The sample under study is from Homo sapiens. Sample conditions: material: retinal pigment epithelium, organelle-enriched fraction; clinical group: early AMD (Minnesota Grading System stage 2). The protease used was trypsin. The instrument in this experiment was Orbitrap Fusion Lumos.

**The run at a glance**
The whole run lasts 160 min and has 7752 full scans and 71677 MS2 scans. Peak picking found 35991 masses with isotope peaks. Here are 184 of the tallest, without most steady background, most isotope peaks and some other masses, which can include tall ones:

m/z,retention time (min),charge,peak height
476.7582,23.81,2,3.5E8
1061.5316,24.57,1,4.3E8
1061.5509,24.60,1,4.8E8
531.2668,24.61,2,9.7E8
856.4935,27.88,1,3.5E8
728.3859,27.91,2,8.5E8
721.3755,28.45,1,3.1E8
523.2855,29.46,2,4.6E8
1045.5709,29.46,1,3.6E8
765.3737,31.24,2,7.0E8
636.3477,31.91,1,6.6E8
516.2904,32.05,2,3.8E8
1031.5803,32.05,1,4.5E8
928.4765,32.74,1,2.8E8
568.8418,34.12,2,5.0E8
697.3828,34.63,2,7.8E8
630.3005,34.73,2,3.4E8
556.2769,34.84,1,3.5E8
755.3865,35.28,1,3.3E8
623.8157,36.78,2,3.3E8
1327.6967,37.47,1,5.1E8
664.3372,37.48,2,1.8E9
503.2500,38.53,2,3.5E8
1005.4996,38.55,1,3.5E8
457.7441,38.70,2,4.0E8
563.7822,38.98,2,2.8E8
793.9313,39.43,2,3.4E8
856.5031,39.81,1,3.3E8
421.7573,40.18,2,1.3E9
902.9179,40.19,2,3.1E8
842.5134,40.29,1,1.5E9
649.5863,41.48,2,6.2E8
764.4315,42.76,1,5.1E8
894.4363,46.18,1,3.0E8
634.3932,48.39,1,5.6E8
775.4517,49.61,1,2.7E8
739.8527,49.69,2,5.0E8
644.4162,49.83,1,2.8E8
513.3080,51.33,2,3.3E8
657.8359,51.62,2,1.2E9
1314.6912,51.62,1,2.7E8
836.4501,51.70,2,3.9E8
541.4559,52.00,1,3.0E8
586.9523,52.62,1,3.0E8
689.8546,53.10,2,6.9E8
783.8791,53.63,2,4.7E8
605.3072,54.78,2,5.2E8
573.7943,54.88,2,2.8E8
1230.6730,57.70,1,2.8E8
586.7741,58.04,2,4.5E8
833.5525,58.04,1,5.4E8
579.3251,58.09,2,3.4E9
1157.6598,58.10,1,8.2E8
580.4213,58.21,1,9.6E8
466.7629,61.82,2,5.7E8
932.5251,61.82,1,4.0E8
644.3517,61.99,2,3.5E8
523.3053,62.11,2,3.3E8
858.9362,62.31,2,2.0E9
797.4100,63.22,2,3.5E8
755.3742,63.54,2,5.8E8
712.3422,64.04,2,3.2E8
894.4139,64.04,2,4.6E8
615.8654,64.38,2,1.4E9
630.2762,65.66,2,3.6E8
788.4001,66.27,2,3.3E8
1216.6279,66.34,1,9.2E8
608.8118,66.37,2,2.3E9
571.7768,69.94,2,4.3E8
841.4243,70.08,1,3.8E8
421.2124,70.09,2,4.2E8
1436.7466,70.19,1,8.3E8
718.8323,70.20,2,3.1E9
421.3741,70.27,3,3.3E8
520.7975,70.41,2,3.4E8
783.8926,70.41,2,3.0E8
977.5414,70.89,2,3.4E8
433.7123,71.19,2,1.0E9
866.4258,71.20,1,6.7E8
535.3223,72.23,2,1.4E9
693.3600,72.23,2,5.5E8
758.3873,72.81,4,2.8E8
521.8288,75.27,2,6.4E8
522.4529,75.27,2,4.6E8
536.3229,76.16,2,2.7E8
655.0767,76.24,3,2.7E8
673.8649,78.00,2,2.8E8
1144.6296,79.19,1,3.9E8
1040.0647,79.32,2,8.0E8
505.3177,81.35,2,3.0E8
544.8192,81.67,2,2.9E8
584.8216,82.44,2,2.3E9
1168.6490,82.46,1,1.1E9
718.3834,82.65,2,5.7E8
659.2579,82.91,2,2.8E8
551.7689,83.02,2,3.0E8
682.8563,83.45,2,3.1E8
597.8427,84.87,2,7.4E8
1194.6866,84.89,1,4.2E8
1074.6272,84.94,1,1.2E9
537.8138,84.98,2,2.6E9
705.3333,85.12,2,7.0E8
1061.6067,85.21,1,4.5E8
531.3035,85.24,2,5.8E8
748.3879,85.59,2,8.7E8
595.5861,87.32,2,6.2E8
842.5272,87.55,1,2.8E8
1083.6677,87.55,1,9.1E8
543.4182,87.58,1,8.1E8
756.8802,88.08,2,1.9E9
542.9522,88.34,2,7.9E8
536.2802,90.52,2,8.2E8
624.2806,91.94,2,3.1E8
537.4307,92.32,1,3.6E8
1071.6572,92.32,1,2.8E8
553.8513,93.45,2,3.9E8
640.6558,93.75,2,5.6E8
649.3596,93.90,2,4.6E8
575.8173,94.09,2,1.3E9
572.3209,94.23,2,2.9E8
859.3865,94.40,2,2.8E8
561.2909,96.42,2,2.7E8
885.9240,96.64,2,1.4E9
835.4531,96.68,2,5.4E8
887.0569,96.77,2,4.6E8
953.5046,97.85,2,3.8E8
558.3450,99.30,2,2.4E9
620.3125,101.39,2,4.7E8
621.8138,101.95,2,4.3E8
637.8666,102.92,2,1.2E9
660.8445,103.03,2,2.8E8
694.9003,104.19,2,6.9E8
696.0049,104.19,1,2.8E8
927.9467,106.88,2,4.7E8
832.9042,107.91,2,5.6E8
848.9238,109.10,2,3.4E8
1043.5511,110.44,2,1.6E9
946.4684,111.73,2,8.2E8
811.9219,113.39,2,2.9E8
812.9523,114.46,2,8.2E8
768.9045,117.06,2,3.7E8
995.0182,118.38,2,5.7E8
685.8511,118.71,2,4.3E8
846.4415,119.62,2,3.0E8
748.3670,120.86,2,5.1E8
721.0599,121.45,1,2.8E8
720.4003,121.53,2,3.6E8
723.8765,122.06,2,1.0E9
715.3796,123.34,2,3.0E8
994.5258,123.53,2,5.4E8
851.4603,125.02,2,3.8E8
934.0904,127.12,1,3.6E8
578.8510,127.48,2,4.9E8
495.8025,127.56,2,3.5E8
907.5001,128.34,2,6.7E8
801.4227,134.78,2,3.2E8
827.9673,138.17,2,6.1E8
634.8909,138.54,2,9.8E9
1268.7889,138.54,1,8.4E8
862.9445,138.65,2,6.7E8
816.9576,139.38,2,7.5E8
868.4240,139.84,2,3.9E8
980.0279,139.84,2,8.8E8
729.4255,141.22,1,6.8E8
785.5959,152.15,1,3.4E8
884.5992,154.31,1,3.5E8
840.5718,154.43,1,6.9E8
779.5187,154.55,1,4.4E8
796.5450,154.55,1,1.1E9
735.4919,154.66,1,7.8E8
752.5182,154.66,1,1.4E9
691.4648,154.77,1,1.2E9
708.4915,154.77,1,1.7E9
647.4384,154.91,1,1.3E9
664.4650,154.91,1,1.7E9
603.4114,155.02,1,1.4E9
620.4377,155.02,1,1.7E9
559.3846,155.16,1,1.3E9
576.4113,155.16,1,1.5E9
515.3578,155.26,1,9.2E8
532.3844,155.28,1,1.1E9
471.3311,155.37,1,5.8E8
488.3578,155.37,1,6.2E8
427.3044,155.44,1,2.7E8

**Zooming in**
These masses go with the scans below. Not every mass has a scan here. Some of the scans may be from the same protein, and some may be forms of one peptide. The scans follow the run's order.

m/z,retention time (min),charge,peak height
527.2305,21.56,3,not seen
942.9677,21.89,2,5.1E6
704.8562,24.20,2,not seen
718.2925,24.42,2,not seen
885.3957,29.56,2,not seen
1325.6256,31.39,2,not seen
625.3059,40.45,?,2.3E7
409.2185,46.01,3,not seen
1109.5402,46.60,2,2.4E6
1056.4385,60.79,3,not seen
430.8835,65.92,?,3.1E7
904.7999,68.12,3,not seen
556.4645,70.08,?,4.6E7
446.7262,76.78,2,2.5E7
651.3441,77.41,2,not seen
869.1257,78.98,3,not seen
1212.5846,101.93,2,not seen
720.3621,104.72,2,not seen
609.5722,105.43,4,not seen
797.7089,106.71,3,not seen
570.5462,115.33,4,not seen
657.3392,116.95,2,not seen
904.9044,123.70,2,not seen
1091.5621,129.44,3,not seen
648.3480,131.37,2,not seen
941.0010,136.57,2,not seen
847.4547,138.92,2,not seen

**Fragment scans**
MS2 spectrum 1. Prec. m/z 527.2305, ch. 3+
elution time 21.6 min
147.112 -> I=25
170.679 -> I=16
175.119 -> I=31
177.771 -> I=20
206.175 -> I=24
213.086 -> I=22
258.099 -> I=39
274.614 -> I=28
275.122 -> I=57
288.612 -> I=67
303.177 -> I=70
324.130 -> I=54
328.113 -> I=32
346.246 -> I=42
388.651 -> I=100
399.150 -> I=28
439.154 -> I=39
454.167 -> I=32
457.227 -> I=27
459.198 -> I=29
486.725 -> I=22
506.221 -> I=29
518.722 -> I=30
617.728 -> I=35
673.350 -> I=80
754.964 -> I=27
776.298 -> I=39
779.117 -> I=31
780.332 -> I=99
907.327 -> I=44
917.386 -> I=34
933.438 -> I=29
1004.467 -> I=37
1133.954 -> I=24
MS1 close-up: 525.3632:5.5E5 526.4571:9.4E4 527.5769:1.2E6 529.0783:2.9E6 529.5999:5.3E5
Putative peptide: HDDAHAEMPDDAKK
Assignment confidence: high
From: Nucleosome assembly protein 1-like 5 (NAP1L5, Q96NT1)
Explained peaks:
- 147.112: y1
- 213.086: int. PD
- 288.612: b5 2+
- 324.130: b6 2+
- 328.113: int. PDD
- 346.246: y3
- 388.651: b7 2+
- 399.150: int. PDDA
- 439.154: b4
- 454.167: b8 2+
- 617.728: b11 2+
- 673.350: y6
- 776.298: b7
- 907.327: b8
- 933.438: y8
- 1004.467: y9

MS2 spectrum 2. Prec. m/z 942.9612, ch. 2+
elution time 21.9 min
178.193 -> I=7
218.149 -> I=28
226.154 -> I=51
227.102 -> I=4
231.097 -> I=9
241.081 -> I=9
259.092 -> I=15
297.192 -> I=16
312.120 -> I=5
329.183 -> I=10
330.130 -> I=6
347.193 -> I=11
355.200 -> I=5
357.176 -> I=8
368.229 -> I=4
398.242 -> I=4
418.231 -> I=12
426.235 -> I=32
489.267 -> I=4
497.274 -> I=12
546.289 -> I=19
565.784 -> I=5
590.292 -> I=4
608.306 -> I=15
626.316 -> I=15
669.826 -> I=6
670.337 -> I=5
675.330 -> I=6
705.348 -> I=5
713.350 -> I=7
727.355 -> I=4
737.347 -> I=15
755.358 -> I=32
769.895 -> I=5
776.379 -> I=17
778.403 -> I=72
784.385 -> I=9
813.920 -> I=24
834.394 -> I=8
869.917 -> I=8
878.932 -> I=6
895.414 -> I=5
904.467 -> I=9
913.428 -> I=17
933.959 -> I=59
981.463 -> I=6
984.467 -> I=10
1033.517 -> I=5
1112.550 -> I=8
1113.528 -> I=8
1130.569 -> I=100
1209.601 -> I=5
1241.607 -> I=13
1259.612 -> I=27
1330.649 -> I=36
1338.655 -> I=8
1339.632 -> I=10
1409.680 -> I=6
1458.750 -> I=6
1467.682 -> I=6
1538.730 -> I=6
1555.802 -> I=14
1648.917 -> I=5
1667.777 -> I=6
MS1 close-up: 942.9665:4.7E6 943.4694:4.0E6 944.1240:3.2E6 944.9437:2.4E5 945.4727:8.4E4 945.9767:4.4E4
Putative peptide: EEAPKAEPEKTEGAAEAK
Assignment confidence: high
From: Brain acid soluble protein 1 (BASP1, P80723)
Explained peaks:
- 218.149: y2
- 226.154: int. PK
- 227.102: int. EP
- 231.097: a2
- 241.081: b2-H2O
- 259.092: b2
- 297.192: int. APK
- 312.120: b3-H2O
- 329.183: y3-H2O
- 330.130: b3
- 347.193: y3
- 355.200: int. PEK
- 368.229: int. APKA
- 418.231: y4
- 426.235: int. EAPK
- 489.267: y5
- 546.289: y6
- 565.784: y11 2+
- 608.306: b6-H2O
- 626.316: b6
- 675.330: y7
- 737.347: b7-H2O
- 755.358: b7
- 769.895: y15-NH3 2+
- 776.379: y8
- 778.403: y15 2+
- 813.920: y16 2+
- 834.394: b16 2+
- 869.917: b17 2+
- 904.467: y9
- 933.959: p-H2O 2+
- 981.463: b9
- 1033.517: y10
- 1112.550: y11-H2O
- 1130.569: y11
- 1241.607: y12-H2O
- 1259.612: y12
- 1330.649: y13
- 1339.632: b12
- 1458.750: y14
- 1467.682: b14
- 1538.730: b15
- 1555.802: y15
- 1667.777: b16

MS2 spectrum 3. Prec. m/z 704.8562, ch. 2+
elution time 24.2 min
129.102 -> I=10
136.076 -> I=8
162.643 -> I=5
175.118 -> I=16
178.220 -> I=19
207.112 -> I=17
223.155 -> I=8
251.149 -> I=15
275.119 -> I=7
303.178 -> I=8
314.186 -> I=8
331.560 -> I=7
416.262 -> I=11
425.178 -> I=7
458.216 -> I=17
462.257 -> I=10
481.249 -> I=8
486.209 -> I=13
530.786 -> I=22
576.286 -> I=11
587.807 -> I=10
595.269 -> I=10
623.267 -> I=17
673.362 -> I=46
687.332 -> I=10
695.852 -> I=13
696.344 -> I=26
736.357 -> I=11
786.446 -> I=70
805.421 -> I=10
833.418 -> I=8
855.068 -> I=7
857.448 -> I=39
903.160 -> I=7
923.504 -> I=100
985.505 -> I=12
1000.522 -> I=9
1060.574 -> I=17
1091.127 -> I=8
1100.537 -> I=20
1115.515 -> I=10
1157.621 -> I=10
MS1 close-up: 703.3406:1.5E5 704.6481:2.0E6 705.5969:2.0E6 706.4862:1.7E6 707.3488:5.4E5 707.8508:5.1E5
Putative peptide: AYNHHIQELQR
Assignment confidence: high
From: Vacuolar protein sorting-associated protein 18 homolog (VPS18, Q9P253)
Explained peaks:
- 136.076: immonium Y
- 175.118: y1
- 207.112: a2
- 223.155: int. HI-CO
- 251.149: int. HI
- 303.178: y2
- 416.262: y3
- 458.216: a4
- 462.257: y7 2+
- 486.209: b4
- 530.786: y8 2+
- 587.807: y9 2+
- 595.269: a5
- 623.267: b5
- 673.362: y5
- 695.852: p-H2O 2+
- 696.344: p-NH3 2+
- 736.357: b6
- 786.446: y6
- 923.504: y7

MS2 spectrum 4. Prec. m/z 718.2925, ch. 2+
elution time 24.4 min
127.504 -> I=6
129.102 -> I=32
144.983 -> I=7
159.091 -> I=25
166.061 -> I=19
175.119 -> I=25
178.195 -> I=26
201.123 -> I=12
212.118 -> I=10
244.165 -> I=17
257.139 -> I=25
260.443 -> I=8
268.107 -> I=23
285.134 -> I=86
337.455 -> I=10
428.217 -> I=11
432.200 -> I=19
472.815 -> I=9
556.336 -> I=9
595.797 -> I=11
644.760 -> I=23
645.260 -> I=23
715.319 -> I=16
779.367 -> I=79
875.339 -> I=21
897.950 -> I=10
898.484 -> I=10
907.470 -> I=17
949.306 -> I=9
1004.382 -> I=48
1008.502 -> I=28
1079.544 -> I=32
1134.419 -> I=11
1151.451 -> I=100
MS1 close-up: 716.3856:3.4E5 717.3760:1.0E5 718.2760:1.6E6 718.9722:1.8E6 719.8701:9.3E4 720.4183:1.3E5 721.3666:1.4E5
Putative peptide: FHFEC[Carbamidomethyl]HNSSDR
Assignment confidence: high
From: Protein unc-13 homolog B (UNC13B, O14795) (or a close relative)
Explained peaks:
- 175.119: y1
- 257.139: a2
- 285.134: b2
- 432.200: b3
- 644.760: y10 2+
- 645.260: y10 2+ M+1
- 875.339: y7
- 1004.382: y8
- 1134.419: y9-NH3
- 1151.451: y9

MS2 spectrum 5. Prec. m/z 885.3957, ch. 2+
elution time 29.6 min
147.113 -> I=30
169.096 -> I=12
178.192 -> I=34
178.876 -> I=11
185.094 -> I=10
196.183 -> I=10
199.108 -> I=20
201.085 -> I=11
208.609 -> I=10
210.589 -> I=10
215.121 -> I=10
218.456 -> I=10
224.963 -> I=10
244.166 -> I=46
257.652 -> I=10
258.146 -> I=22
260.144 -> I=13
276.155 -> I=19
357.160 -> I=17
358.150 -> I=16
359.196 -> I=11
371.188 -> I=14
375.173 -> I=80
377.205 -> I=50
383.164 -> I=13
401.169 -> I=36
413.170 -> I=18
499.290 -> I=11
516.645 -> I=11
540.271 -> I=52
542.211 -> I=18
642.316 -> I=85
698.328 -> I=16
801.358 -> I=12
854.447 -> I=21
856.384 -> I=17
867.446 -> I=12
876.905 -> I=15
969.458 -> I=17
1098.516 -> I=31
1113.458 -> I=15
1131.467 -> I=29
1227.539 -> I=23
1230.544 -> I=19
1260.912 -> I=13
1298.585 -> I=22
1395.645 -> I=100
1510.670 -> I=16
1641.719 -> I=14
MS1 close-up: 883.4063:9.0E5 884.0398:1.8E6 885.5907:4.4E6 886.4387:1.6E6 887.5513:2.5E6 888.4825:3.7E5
Putative peptide: KMDPAEEDTNVYTEK
Assignment confidence: high
From: Syndecan-2 (SDC2, P34741)
Explained peaks:
- 147.113: y1
- 258.146: y2-H2O
- 260.144: b2
- 276.155: y2
- 357.160: b3-H2O
- 358.150: b3-NH3
- 359.196: y3-H2O
- 375.173: b3
- 377.205: y3
- 401.169: b7 2+
- 413.170: int. DPAE
- 540.271: y4
- 542.211: int. PAEED
- 698.328: y12 2+
- 801.358: b7
- 854.447: y7
- 876.905: p-NH3 2+
- 969.458: y8
- 1098.516: y9
- 1113.458: b10-H2O
- 1131.467: b10
- 1227.539: y10
- 1230.544: b11
- 1298.585: y11
- 1395.645: y12
- 1510.670: y13
- 1641.719: y14

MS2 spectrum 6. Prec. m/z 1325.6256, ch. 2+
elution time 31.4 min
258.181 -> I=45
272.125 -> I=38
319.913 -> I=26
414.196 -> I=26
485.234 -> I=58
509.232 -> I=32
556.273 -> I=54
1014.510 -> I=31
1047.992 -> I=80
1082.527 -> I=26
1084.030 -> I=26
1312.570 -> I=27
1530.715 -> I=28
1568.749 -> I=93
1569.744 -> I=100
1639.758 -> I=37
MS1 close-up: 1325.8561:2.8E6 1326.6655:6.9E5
Putative peptide: no confident match

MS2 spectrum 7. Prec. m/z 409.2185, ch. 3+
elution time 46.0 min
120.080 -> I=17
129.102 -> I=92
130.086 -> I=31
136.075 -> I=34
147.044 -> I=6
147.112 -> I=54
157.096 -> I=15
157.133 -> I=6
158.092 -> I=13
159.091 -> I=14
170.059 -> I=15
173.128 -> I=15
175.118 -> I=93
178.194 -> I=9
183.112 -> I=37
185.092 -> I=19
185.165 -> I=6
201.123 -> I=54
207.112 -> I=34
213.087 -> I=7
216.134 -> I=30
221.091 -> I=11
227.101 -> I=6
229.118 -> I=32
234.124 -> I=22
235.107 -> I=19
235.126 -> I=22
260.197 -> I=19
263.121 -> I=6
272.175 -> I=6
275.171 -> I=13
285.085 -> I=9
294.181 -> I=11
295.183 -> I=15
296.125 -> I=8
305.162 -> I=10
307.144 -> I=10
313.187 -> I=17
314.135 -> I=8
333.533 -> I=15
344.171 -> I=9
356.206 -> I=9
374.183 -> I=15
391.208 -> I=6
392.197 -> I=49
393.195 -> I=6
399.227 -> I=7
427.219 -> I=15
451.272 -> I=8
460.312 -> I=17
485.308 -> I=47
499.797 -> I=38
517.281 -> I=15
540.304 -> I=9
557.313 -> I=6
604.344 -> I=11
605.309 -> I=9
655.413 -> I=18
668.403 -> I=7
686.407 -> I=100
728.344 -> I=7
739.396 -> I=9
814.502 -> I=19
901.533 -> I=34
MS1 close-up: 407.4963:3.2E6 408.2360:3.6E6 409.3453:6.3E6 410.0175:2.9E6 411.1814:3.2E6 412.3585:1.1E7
Putative peptide: none found

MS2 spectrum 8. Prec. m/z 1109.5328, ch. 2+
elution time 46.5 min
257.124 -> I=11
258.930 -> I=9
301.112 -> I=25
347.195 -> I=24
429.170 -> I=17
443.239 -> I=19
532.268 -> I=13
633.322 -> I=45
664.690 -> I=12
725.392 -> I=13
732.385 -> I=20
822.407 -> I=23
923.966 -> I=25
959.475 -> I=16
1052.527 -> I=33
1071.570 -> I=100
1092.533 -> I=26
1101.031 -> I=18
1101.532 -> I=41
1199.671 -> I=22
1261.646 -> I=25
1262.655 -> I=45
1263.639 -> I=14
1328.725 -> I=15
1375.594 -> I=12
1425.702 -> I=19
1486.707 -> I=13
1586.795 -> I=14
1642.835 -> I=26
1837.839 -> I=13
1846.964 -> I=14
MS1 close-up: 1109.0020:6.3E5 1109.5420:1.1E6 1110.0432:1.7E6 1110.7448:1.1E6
Putative peptide: DGQAGFGEQEKPLEVTGQAEK
Assignment confidence: high
From: Protein unc-13 homolog B (UNC13B, O14795)
Explained peaks:
- 257.124: int. GQA
- 301.112: b3
- 347.195: y3
- 429.170: b5
- 532.268: y5
- 633.322: y6
- 732.385: y7
- 923.966: y17 2+
- 959.475: y18 2+
- 1071.570: y10
- 1101.031: p-NH3 2+
- 1101.532: p-NH3 2+ M+1
- 1199.671: y11
- 1328.725: y12
- 1486.707: b14
- 1642.835: y15

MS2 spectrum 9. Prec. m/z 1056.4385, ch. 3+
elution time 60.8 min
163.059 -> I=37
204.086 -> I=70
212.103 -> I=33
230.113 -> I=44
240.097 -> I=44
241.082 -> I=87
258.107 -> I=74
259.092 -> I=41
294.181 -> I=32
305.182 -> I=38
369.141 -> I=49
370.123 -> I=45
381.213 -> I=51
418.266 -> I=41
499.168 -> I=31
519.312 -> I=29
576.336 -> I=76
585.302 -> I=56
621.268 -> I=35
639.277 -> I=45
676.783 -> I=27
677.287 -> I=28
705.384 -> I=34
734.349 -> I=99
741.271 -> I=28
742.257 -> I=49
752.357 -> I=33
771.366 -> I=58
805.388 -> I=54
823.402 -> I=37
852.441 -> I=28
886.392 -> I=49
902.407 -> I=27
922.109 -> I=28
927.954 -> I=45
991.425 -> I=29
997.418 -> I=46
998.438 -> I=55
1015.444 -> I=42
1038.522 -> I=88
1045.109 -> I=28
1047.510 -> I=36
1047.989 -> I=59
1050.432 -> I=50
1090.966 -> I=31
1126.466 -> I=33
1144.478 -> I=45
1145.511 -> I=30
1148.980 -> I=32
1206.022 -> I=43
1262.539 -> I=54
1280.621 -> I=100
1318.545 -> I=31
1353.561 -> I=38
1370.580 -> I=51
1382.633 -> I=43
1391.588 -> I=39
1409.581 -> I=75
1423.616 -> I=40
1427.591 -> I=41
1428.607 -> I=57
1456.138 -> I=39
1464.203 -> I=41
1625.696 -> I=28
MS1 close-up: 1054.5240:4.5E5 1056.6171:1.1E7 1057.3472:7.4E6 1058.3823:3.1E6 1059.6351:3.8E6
Putative peptide: unidentified

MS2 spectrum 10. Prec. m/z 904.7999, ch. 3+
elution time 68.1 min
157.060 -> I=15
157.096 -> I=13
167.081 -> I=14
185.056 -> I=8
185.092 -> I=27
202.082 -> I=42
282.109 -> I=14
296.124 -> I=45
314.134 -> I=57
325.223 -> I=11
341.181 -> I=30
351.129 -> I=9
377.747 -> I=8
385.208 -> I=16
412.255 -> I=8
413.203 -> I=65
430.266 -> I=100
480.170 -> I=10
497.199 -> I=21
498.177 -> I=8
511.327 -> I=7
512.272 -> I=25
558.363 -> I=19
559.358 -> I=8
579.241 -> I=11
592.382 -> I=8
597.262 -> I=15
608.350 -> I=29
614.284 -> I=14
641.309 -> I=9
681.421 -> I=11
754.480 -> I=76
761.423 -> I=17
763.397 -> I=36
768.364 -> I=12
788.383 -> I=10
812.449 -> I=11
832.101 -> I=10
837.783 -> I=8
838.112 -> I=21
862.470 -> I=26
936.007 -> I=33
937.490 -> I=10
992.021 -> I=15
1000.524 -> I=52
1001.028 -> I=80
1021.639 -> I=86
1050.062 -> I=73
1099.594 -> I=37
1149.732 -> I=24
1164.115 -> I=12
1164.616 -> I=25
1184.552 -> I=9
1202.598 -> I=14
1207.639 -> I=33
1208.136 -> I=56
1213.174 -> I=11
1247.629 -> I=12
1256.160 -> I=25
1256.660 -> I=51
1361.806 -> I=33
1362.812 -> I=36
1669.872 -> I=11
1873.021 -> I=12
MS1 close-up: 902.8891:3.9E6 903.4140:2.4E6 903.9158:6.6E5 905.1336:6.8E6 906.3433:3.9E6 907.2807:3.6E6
Putative peptide: SNPSEVVEFTTC[Carbamidomethyl]PDKPGIPVKPSVK
Assignment confidence: high
From: Fibronectin type-III domain-containing protein 3A (FNDC3A, Q9Y2H6)
Explained peaks:
- 157.096: int. PS-CO
- 167.081: int. PS-H2O
- 185.056: b2-NH3
- 185.092: int. PS
- 202.082: b2
- 282.109: b3-NH3
- 296.124: int. PSE-H2O
- 314.134: int. PSE
- 325.223: int. PVK
- 341.181: int. PDK
- 377.747: y7 2+
- 412.255: y4-H2O
- 413.203: int. PSEV
- 430.266: y4
- 497.199: b5-H2O
- 498.177: b5-NH3
- 511.327: y10 2+
- 512.272: int. PSEVV
- 558.363: y5
- 592.382: int. PGIPVK
- 614.284: b6
- 641.309: int. PSEVVE
- 754.480: y7
- 761.423: y14 2+
- 862.470: y16 2+
- 936.007: y17 2+
- 992.021: y18-NH3 2+
- 1000.524: y18 2+
- 1001.028: y18 2+ M+1
- 1021.639: y10
- 1050.062: y19 2+
- 1099.594: y20 2+
- 1149.732: y11
- 1164.115: y21 2+
- 1164.616: y21 2+ M+1
- 1207.639: y22 2+
- 1208.136: y22 2+ M+1
- 1247.629: y23-NH3 2+
- 1256.160: y23 2+
- 1256.660: y23 2+ M+1
- 1361.806: y13
- 1362.812: y13 M+1

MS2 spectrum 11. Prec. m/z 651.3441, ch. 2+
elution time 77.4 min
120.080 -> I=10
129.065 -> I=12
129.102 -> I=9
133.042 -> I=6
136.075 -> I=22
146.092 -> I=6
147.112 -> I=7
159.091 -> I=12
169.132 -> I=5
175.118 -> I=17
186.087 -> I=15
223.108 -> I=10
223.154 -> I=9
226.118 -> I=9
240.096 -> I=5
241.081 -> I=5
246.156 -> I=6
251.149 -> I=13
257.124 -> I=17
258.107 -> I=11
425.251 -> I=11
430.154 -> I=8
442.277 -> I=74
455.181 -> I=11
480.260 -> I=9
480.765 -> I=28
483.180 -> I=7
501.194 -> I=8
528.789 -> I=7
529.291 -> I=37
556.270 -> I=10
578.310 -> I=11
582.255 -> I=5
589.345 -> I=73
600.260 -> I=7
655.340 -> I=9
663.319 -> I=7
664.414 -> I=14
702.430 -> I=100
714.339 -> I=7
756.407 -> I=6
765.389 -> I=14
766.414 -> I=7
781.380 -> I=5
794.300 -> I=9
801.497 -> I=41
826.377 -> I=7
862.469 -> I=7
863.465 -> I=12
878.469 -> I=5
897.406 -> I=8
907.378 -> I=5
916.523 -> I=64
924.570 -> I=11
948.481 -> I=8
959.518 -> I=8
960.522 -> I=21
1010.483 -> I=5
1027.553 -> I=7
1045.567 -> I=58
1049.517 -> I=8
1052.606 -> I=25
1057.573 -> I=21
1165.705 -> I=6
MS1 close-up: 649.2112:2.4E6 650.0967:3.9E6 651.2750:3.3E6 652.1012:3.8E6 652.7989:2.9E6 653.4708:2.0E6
Putative peptide: AGQEDVLFPVAR
Assignment confidence: high
From: Alanine--tRNA ligase, mitochondrial (AARS2, Q5JTZ9)
Explained peaks:
- 120.080: immonium F
- 129.065: b2
- 175.118: y1
- 186.087: int. GQ
- 240.096: b3-NH3
- 246.156: y2
- 257.124: b3
- 258.107: int. QE
- 425.251: y4-NH3
- 430.154: int. GQED
- 442.277: y4
- 483.180: b5-H2O
- 501.194: b5
- 578.310: y10-H2O 2+
- 582.255: b6-H2O
- 589.345: y5
- 600.260: b6
- 702.430: y6
- 801.497: y7
- 916.523: y8
- 1027.553: y9-H2O
- 1045.567: y9

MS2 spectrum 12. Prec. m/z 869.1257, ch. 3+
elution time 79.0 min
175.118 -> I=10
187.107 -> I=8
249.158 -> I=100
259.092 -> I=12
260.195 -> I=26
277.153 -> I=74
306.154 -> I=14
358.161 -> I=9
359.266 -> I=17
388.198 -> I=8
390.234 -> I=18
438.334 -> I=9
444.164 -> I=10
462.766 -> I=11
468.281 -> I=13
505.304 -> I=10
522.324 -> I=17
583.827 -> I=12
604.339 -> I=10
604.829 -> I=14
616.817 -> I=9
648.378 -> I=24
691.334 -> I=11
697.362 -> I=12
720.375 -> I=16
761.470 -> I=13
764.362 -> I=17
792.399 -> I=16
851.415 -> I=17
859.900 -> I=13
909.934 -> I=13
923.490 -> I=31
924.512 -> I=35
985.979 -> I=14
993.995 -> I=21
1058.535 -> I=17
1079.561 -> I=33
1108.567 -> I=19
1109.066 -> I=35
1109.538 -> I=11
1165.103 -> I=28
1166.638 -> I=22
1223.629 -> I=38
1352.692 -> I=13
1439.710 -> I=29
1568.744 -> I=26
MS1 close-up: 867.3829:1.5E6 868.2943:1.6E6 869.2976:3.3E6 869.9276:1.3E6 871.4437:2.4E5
Putative peptide: YLLTKPAHIESEGSGVC[Carbamidomethyl]QLYVLK
Assignment confidence: high
From: von Willebrand factor A domain-containing protein 8 (VWA8, A3KMH1)
Explained peaks:
- 249.158: a2
- 260.195: y2
- 277.153: b2
- 306.154: int. PAH
- 359.266: y3
- 390.234: b3
- 462.766: b8 2+
- 505.304: y4-NH3
- 522.324: y4
- 583.827: b10 2+
- 720.375: b13 2+
- 792.399: b15 2+
- 909.934: y16 2+
- 923.490: y7
- 924.512: b8
- 985.979: b18 2+
- 993.995: y18 2+
- 1108.567: y20 2+
- 1109.066: y20 2+ M+1
- 1165.103: y21 2+
- 1166.638: b10
- 1223.629: y11
- 1352.692: y12
- 1439.710: y13
- 1568.744: y14

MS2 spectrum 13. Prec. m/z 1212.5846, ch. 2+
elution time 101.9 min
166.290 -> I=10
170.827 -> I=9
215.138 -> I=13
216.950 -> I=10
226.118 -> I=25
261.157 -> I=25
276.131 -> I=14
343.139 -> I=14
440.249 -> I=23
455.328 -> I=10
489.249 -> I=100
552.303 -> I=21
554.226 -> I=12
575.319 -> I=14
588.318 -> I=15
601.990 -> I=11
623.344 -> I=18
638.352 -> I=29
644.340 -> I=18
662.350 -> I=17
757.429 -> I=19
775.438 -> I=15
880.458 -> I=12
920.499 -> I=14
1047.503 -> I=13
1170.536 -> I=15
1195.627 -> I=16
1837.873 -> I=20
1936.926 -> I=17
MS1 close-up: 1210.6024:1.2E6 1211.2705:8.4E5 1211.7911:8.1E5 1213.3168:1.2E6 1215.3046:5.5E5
Putative peptide: FQYDIVGHSGDGYNIGLVPMNK
Assignment confidence: fairly high
From: von Willebrand factor A domain-containing protein 8 (VWA8, A3KMH1)
Explained peaks:
- 261.157: y2
- 276.131: b2
- 489.249: y4
- 554.226: b4
- 588.318: y5
- 1047.503: b9

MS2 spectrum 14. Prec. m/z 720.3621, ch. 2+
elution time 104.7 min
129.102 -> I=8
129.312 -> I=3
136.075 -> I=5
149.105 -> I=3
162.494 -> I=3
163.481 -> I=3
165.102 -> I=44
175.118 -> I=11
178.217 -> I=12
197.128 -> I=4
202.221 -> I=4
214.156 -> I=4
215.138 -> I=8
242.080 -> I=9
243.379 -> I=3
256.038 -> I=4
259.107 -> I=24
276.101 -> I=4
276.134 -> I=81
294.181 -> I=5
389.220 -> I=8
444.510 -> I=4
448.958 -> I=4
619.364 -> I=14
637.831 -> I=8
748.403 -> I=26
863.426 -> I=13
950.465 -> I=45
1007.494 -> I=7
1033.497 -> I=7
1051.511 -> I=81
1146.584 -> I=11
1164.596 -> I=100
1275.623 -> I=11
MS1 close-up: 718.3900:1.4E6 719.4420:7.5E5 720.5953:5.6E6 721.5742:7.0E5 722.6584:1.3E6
Putative peptide: FQLTSDEMSLLR
Assignment confidence: high
From: Conserved oligomeric Golgi complex subunit 6 (COG6, Q9Y2V7)
Explained peaks:
- 175.118: y1
- 197.128: int. LT-H2O
- 215.138: int. LT
- 259.107: b2-NH3
- 276.134: b2
- 389.220: b3
- 619.364: y5
- 637.831: y11-H2O 2+
- 748.403: y6
- 863.426: y7
- 950.465: y8
- 1033.497: y9-H2O
- 1051.511: y9
- 1146.584: y10-H2O
- 1164.596: y10
- 1275.623: y11-NH3

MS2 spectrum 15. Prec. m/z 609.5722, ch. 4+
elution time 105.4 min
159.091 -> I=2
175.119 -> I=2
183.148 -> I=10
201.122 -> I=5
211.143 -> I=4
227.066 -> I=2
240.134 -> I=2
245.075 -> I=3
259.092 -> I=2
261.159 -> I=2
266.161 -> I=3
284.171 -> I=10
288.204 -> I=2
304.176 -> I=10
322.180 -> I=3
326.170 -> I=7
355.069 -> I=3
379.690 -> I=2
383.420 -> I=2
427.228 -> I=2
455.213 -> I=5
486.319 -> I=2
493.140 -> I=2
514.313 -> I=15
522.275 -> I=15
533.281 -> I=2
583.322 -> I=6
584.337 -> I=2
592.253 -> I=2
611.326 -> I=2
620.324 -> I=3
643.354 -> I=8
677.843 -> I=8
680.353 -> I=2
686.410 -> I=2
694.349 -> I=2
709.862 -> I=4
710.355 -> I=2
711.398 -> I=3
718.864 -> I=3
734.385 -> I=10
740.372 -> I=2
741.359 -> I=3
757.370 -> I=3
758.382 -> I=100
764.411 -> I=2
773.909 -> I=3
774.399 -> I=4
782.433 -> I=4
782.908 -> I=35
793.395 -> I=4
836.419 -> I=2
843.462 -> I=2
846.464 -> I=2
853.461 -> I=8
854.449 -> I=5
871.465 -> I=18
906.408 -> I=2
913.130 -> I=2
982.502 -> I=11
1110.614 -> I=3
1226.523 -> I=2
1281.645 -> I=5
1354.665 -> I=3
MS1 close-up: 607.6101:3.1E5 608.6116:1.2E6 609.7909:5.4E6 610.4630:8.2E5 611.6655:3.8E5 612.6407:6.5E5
Putative peptide: RFPLEDIPLDEKEAAQWLHK
Assignment confidence: high
From: 1-acyl-sn-glycerol-3-phosphate acyltransferase gamma (AGPAT3, Q9NRZ7)
Explained peaks:
- 159.091: immonium W
- 183.148: int. PL-CO
- 201.122: b3 2+
- 211.143: int. PL
- 227.066: int. ED-H2O
- 245.075: int. ED
- 266.161: y2-H2O
- 284.171: y2
- 304.176: b2
- 322.180: b5 2+
- 326.170: int. DIP
- 379.690: b6 2+
- 427.228: b7-H2O 2+
- 455.213: int. PLED
- 486.319: a4
- 514.313: b4
- 522.275: y13 3+
- 611.326: y10-H2O 2+
- 620.324: y10 2+
- 643.354: b5
- 677.843: y11 2+
- 680.353: b17 3+
- 711.398: y5
- 718.864: b12-NH3 2+
- 734.385: y12 2+
- 740.372: b6-H2O
- 741.359: b6-NH3
- 758.382: b6
- 773.909: y13-H2O 2+
- 774.399: y13-NH3 2+
- 782.433: y6
- 782.908: y13 2+
- 853.461: y7
- 854.449: b7-NH3
- 871.465: b7
- 982.502: y8
- 1110.614: y9
- 1354.665: y11

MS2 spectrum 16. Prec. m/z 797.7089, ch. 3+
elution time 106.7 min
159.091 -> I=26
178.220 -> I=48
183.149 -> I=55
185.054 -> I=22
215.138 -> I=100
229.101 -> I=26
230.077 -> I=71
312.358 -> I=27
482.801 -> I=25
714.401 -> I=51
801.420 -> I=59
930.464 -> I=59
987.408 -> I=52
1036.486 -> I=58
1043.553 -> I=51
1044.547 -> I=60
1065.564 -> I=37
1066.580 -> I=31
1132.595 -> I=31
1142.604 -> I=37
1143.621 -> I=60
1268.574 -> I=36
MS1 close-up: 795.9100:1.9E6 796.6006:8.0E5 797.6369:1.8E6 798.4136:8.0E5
Putative peptide: DNPMFDTEEGIVLESPHYAVK
Assignment confidence: fairly high
From: Protein PALS1 (PALS1, Q8N3R9)
Explained peaks:
- 230.077: b2
- 714.401: y6
- 801.420: y7
- 930.464: y8
- 1043.553: y9
- 1142.604: y10

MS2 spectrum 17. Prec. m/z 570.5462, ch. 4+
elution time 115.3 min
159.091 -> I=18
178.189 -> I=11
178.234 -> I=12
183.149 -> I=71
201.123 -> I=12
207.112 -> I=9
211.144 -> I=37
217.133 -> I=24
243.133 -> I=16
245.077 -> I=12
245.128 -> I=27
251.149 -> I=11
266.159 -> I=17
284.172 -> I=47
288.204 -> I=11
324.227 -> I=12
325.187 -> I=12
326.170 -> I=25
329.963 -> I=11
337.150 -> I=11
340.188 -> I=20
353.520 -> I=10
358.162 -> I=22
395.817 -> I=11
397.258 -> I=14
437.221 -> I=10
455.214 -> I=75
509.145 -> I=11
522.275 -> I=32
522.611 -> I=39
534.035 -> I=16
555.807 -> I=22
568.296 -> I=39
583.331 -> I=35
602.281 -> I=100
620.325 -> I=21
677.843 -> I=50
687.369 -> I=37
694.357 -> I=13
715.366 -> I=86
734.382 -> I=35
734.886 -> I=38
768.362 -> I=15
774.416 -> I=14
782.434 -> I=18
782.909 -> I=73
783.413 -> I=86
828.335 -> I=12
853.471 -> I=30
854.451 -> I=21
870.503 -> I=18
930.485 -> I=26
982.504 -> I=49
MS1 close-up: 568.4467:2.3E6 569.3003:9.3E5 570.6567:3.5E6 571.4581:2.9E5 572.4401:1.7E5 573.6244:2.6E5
Compared with scan 15, the neutral mass is about 156.10 Da lighter. Shared peaks include scan 15's y6, y7, y8, y10 2+, y11 2+, y12 2+, y13 2+ and y13 3+. Shifted by that mass: scan 15's b6 to 602.281 (b5 here), b7 to 715.366 (b6 here).
Putative peptide: FPLEDIPLDEKEAAQWLHK
Assignment confidence: high
From: 1-acyl-sn-glycerol-3-phosphate acyltransferase gamma (AGPAT3, Q9NRZ7)
Explained peaks:
- 159.091: immonium W
- 183.149: int. PL-CO
- 211.144: int. PL
- 217.133: a2
- 243.133: int. LE
- 245.077: int. ED
- 245.128: b2
- 251.149: int. LH
- 266.159: y2-H2O
- 284.172: y2
- 324.227: int. IPL
- 326.170: int. DIP
- 340.188: int. PLE
- 358.162: int. LED
- 397.258: y3
- 455.214: int. PLED
- 522.275: y13 3+
- 522.611: y13 3+ M+1
- 555.807: y9 2+
- 568.296: int. PLEDI
- 583.331: y4
- 602.281: b5
- 620.325: y10 2+
- 677.843: y11 2+
- 687.369: a6
- 694.357: y5-NH3
- 715.366: b6
- 734.382: y12 2+
- 734.886: y12 2+ M+1
- 782.434: y6
- 782.909: y13 2+
- 783.413: y13 2+ M+1
- 853.471: y7
- 982.504: y8

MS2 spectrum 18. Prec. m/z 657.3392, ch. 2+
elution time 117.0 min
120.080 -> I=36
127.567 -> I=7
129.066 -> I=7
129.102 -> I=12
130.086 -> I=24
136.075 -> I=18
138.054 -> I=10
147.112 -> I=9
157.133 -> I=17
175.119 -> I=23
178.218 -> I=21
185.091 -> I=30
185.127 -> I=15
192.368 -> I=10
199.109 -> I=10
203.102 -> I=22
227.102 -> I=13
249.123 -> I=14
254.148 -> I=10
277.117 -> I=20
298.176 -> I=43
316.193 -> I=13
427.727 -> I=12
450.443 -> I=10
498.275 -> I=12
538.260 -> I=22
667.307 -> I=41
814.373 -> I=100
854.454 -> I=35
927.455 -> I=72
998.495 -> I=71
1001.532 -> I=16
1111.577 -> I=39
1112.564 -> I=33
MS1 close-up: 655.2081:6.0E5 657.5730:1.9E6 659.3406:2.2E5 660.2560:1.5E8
Putative peptide: TTLALFEFTDR
Assignment confidence: high
From: Conserved oligomeric Golgi complex subunit 6 (COG6, Q9Y2V7)
Explained peaks:
- 120.080: immonium F
- 157.133: int. LA-CO
- 175.119: y1
- 185.091: b2-H2O
- 185.127: int. LA
- 203.102: b2
- 249.123: int. FT
- 277.117: int. FE
- 298.176: b3-H2O
- 538.260: y4
- 667.307: y5
- 814.373: y6
- 927.455: y7
- 998.495: y8
- 1111.577: y9

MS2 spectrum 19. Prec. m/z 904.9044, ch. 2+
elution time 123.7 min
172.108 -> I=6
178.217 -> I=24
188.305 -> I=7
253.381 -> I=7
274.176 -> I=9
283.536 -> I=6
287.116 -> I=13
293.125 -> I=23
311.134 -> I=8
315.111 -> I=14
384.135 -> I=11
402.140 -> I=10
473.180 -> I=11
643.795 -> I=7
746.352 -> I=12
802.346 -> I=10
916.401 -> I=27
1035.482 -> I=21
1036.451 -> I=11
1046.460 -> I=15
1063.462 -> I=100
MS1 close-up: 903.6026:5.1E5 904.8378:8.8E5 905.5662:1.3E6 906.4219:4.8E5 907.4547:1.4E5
Putative peptide: HGPDTFFNFPGC[Carbamidomethyl]SAAAI
Assignment confidence: fairly high
From: Neurobeachin (NBEA, Q8NFP9)
Explained peaks:
- 274.176: y3
- 315.111: int. PGC[Carbamidomethyl]
- 473.180: int. PGC[Carbamidomethyl]SA
- 746.352: y8
- 802.346: b7
- 916.401: b8
- 1063.462: b9

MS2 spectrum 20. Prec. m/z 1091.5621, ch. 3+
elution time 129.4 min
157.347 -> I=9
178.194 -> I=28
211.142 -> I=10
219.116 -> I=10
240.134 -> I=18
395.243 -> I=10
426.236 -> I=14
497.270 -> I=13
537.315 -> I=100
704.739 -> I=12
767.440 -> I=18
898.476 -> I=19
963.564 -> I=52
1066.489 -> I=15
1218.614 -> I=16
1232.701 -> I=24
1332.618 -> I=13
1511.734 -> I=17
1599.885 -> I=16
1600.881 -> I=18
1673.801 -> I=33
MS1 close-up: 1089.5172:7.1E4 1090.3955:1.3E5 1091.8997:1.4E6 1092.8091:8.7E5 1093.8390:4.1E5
Putative peptide: none found

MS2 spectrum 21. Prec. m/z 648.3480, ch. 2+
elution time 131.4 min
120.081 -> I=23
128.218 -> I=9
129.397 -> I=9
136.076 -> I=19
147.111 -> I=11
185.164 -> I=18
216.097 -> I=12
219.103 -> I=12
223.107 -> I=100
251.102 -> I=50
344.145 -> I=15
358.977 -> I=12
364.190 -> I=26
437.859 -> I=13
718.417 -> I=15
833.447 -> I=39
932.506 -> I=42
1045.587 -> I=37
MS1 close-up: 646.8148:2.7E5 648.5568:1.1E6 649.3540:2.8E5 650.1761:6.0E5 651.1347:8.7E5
Putative peptide: SYLVDLDMVLK
Assignment confidence: high
From: Aldehyde dehydrogenase, mitochondrial (ALDH2, P05091)
Explained peaks:
- 136.076: immonium Y
- 147.111: y1
- 223.107: a2
- 251.102: b2
- 344.145: int. DLD
- 364.190: b3
- 718.417: y6
- 833.447: y7
- 932.506: y8
- 1045.587: y9

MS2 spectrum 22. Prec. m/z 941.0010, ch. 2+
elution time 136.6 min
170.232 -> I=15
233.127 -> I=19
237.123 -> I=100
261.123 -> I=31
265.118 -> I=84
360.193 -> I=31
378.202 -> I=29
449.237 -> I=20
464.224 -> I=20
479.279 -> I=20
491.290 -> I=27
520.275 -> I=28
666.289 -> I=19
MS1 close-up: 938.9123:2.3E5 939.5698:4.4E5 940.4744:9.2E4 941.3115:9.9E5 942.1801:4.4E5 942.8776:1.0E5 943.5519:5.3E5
Putative peptide: TYLAALETLDNGKPYVI
Assignment confidence: fairly high
From: Aldehyde dehydrogenase, mitochondrial (ALDH2, P05091)
Explained peaks:
- 233.127: int. PY-CO
- 237.123: a2
- 261.123: int. PY
- 265.118: b2
- 360.193: b3-H2O
- 378.202: b3
- 449.237: b4
- 491.290: y4
- 520.275: b5

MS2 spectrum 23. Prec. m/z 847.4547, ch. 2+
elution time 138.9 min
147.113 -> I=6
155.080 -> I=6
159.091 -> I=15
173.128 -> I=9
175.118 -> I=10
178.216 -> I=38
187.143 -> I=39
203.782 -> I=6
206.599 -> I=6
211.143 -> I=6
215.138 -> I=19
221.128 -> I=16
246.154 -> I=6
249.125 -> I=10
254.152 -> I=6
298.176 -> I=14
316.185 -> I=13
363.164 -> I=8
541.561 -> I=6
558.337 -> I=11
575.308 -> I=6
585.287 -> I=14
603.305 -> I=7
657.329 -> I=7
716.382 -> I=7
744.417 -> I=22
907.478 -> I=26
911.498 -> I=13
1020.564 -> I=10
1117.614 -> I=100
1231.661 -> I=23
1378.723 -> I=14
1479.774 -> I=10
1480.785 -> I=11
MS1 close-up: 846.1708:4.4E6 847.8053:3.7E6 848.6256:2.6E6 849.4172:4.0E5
Putative peptide: TITFNPLYWNVVAR
Assignment confidence: high
From: Phosphatidylethanolamine N-methyltransferase (PEMT, Q9UBM1)
Explained peaks:
- 159.091: immonium W
- 175.118: y1
- 187.143: a2
- 211.143: int. PL
- 215.138: b2
- 221.128: int. TF-CO
- 246.154: y2
- 249.125: int. TF
- 298.176: b3-H2O
- 316.185: b3
- 363.164: int. TFN
- 558.337: y5
- 657.329: b6-NH3
- 744.417: y6
- 907.478: y7
- 1020.564: y8
- 1117.614: y9
- 1231.661: y10
- 1378.723: y11
- 1479.774: y12
- 1480.785: y12 M+1

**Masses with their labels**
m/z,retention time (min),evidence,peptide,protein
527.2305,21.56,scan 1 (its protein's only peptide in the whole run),HDDAHAEMPDDAKK,NAP1L5 (rests on one peptide)
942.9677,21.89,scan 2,EEAPKAEPEKTEGAAEAK,BASP1
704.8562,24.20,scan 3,AYNHHIQELQR,VPS18
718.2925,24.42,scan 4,FHFEC[Carbamidomethyl]HNSSDR,UNC13B (or a close relative)
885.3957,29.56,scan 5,KMDPAEEDTNVYTEK,SDC2
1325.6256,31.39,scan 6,unknown,-
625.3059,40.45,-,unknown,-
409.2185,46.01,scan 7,unknown,-
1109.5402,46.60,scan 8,DGQAGFGEQEKPLEVTGQAEK,UNC13B
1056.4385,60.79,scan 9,unknown,-
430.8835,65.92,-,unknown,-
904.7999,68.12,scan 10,SNPSEVVEFTTC[Carbamidomethyl]PDKPGIPVKPSVK,FNDC3A
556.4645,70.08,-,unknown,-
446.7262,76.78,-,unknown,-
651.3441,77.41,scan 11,AGQEDVLFPVAR,AARS2
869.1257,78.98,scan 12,YLLTKPAHIESEGSGVC[Carbamidomethyl]QLYVLK,VWA8
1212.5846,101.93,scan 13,FQYDIVGHSGDGYNIGLVPMNK,VWA8
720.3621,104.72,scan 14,FQLTSDEMSLLR,COG6
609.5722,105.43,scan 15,RFPLEDIPLDEKEAAQWLHK,AGPAT3
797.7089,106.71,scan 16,DNPMFDTEEGIVLESPHYAVK,PALS1
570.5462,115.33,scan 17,FPLEDIPLDEKEAAQWLHK,AGPAT3
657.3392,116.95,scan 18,TTLALFEFTDR,COG6
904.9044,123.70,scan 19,HGPDTFFNFPGC[Carbamidomethyl]SAAAI,NBEA
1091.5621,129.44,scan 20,unknown,-
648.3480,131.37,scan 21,SYLVDLDMVLK,ALDH2
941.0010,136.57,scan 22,TYLAALETLDNGKPYVI,ALDH2
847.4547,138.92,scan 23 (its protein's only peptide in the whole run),TITFNPLYWNVVAR,PEMT (rests on one peptide)

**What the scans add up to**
- Scans 4 and 8: 2 peptides of Protein unc-13 homolog B (UNC13B, O14795). These scans cover residues 305-325 and 651-661 of its 1591 residues. 1 of the peptides could also come from a close relative.
- Scans 12 and 13: 2 peptides of von Willebrand factor A domain-containing protein 8 (VWA8, A3KMH1). These scans cover residues 1291-1313 and 1756-1777 of its 1905 residues.
- Scans 14 and 18: 2 peptides of Conserved oligomeric Golgi complex subunit 6 (COG6, Q9Y2V7). These scans cover residues 160-171 and 510-520 of its 657 residues.
- Scans 15 and 17: 2 peptides of 1-acyl-sn-glycerol-3-phosphate acyltransferase gamma (AGPAT3, Q9NRZ7). These scans cover residues 257-276 of its 376 residues.
- Scans 21 and 22: 2 peptides of Aldehyde dehydrogenase, mitochondrial (ALDH2, P05091). These scans cover residues 117-144 of its 517 residues.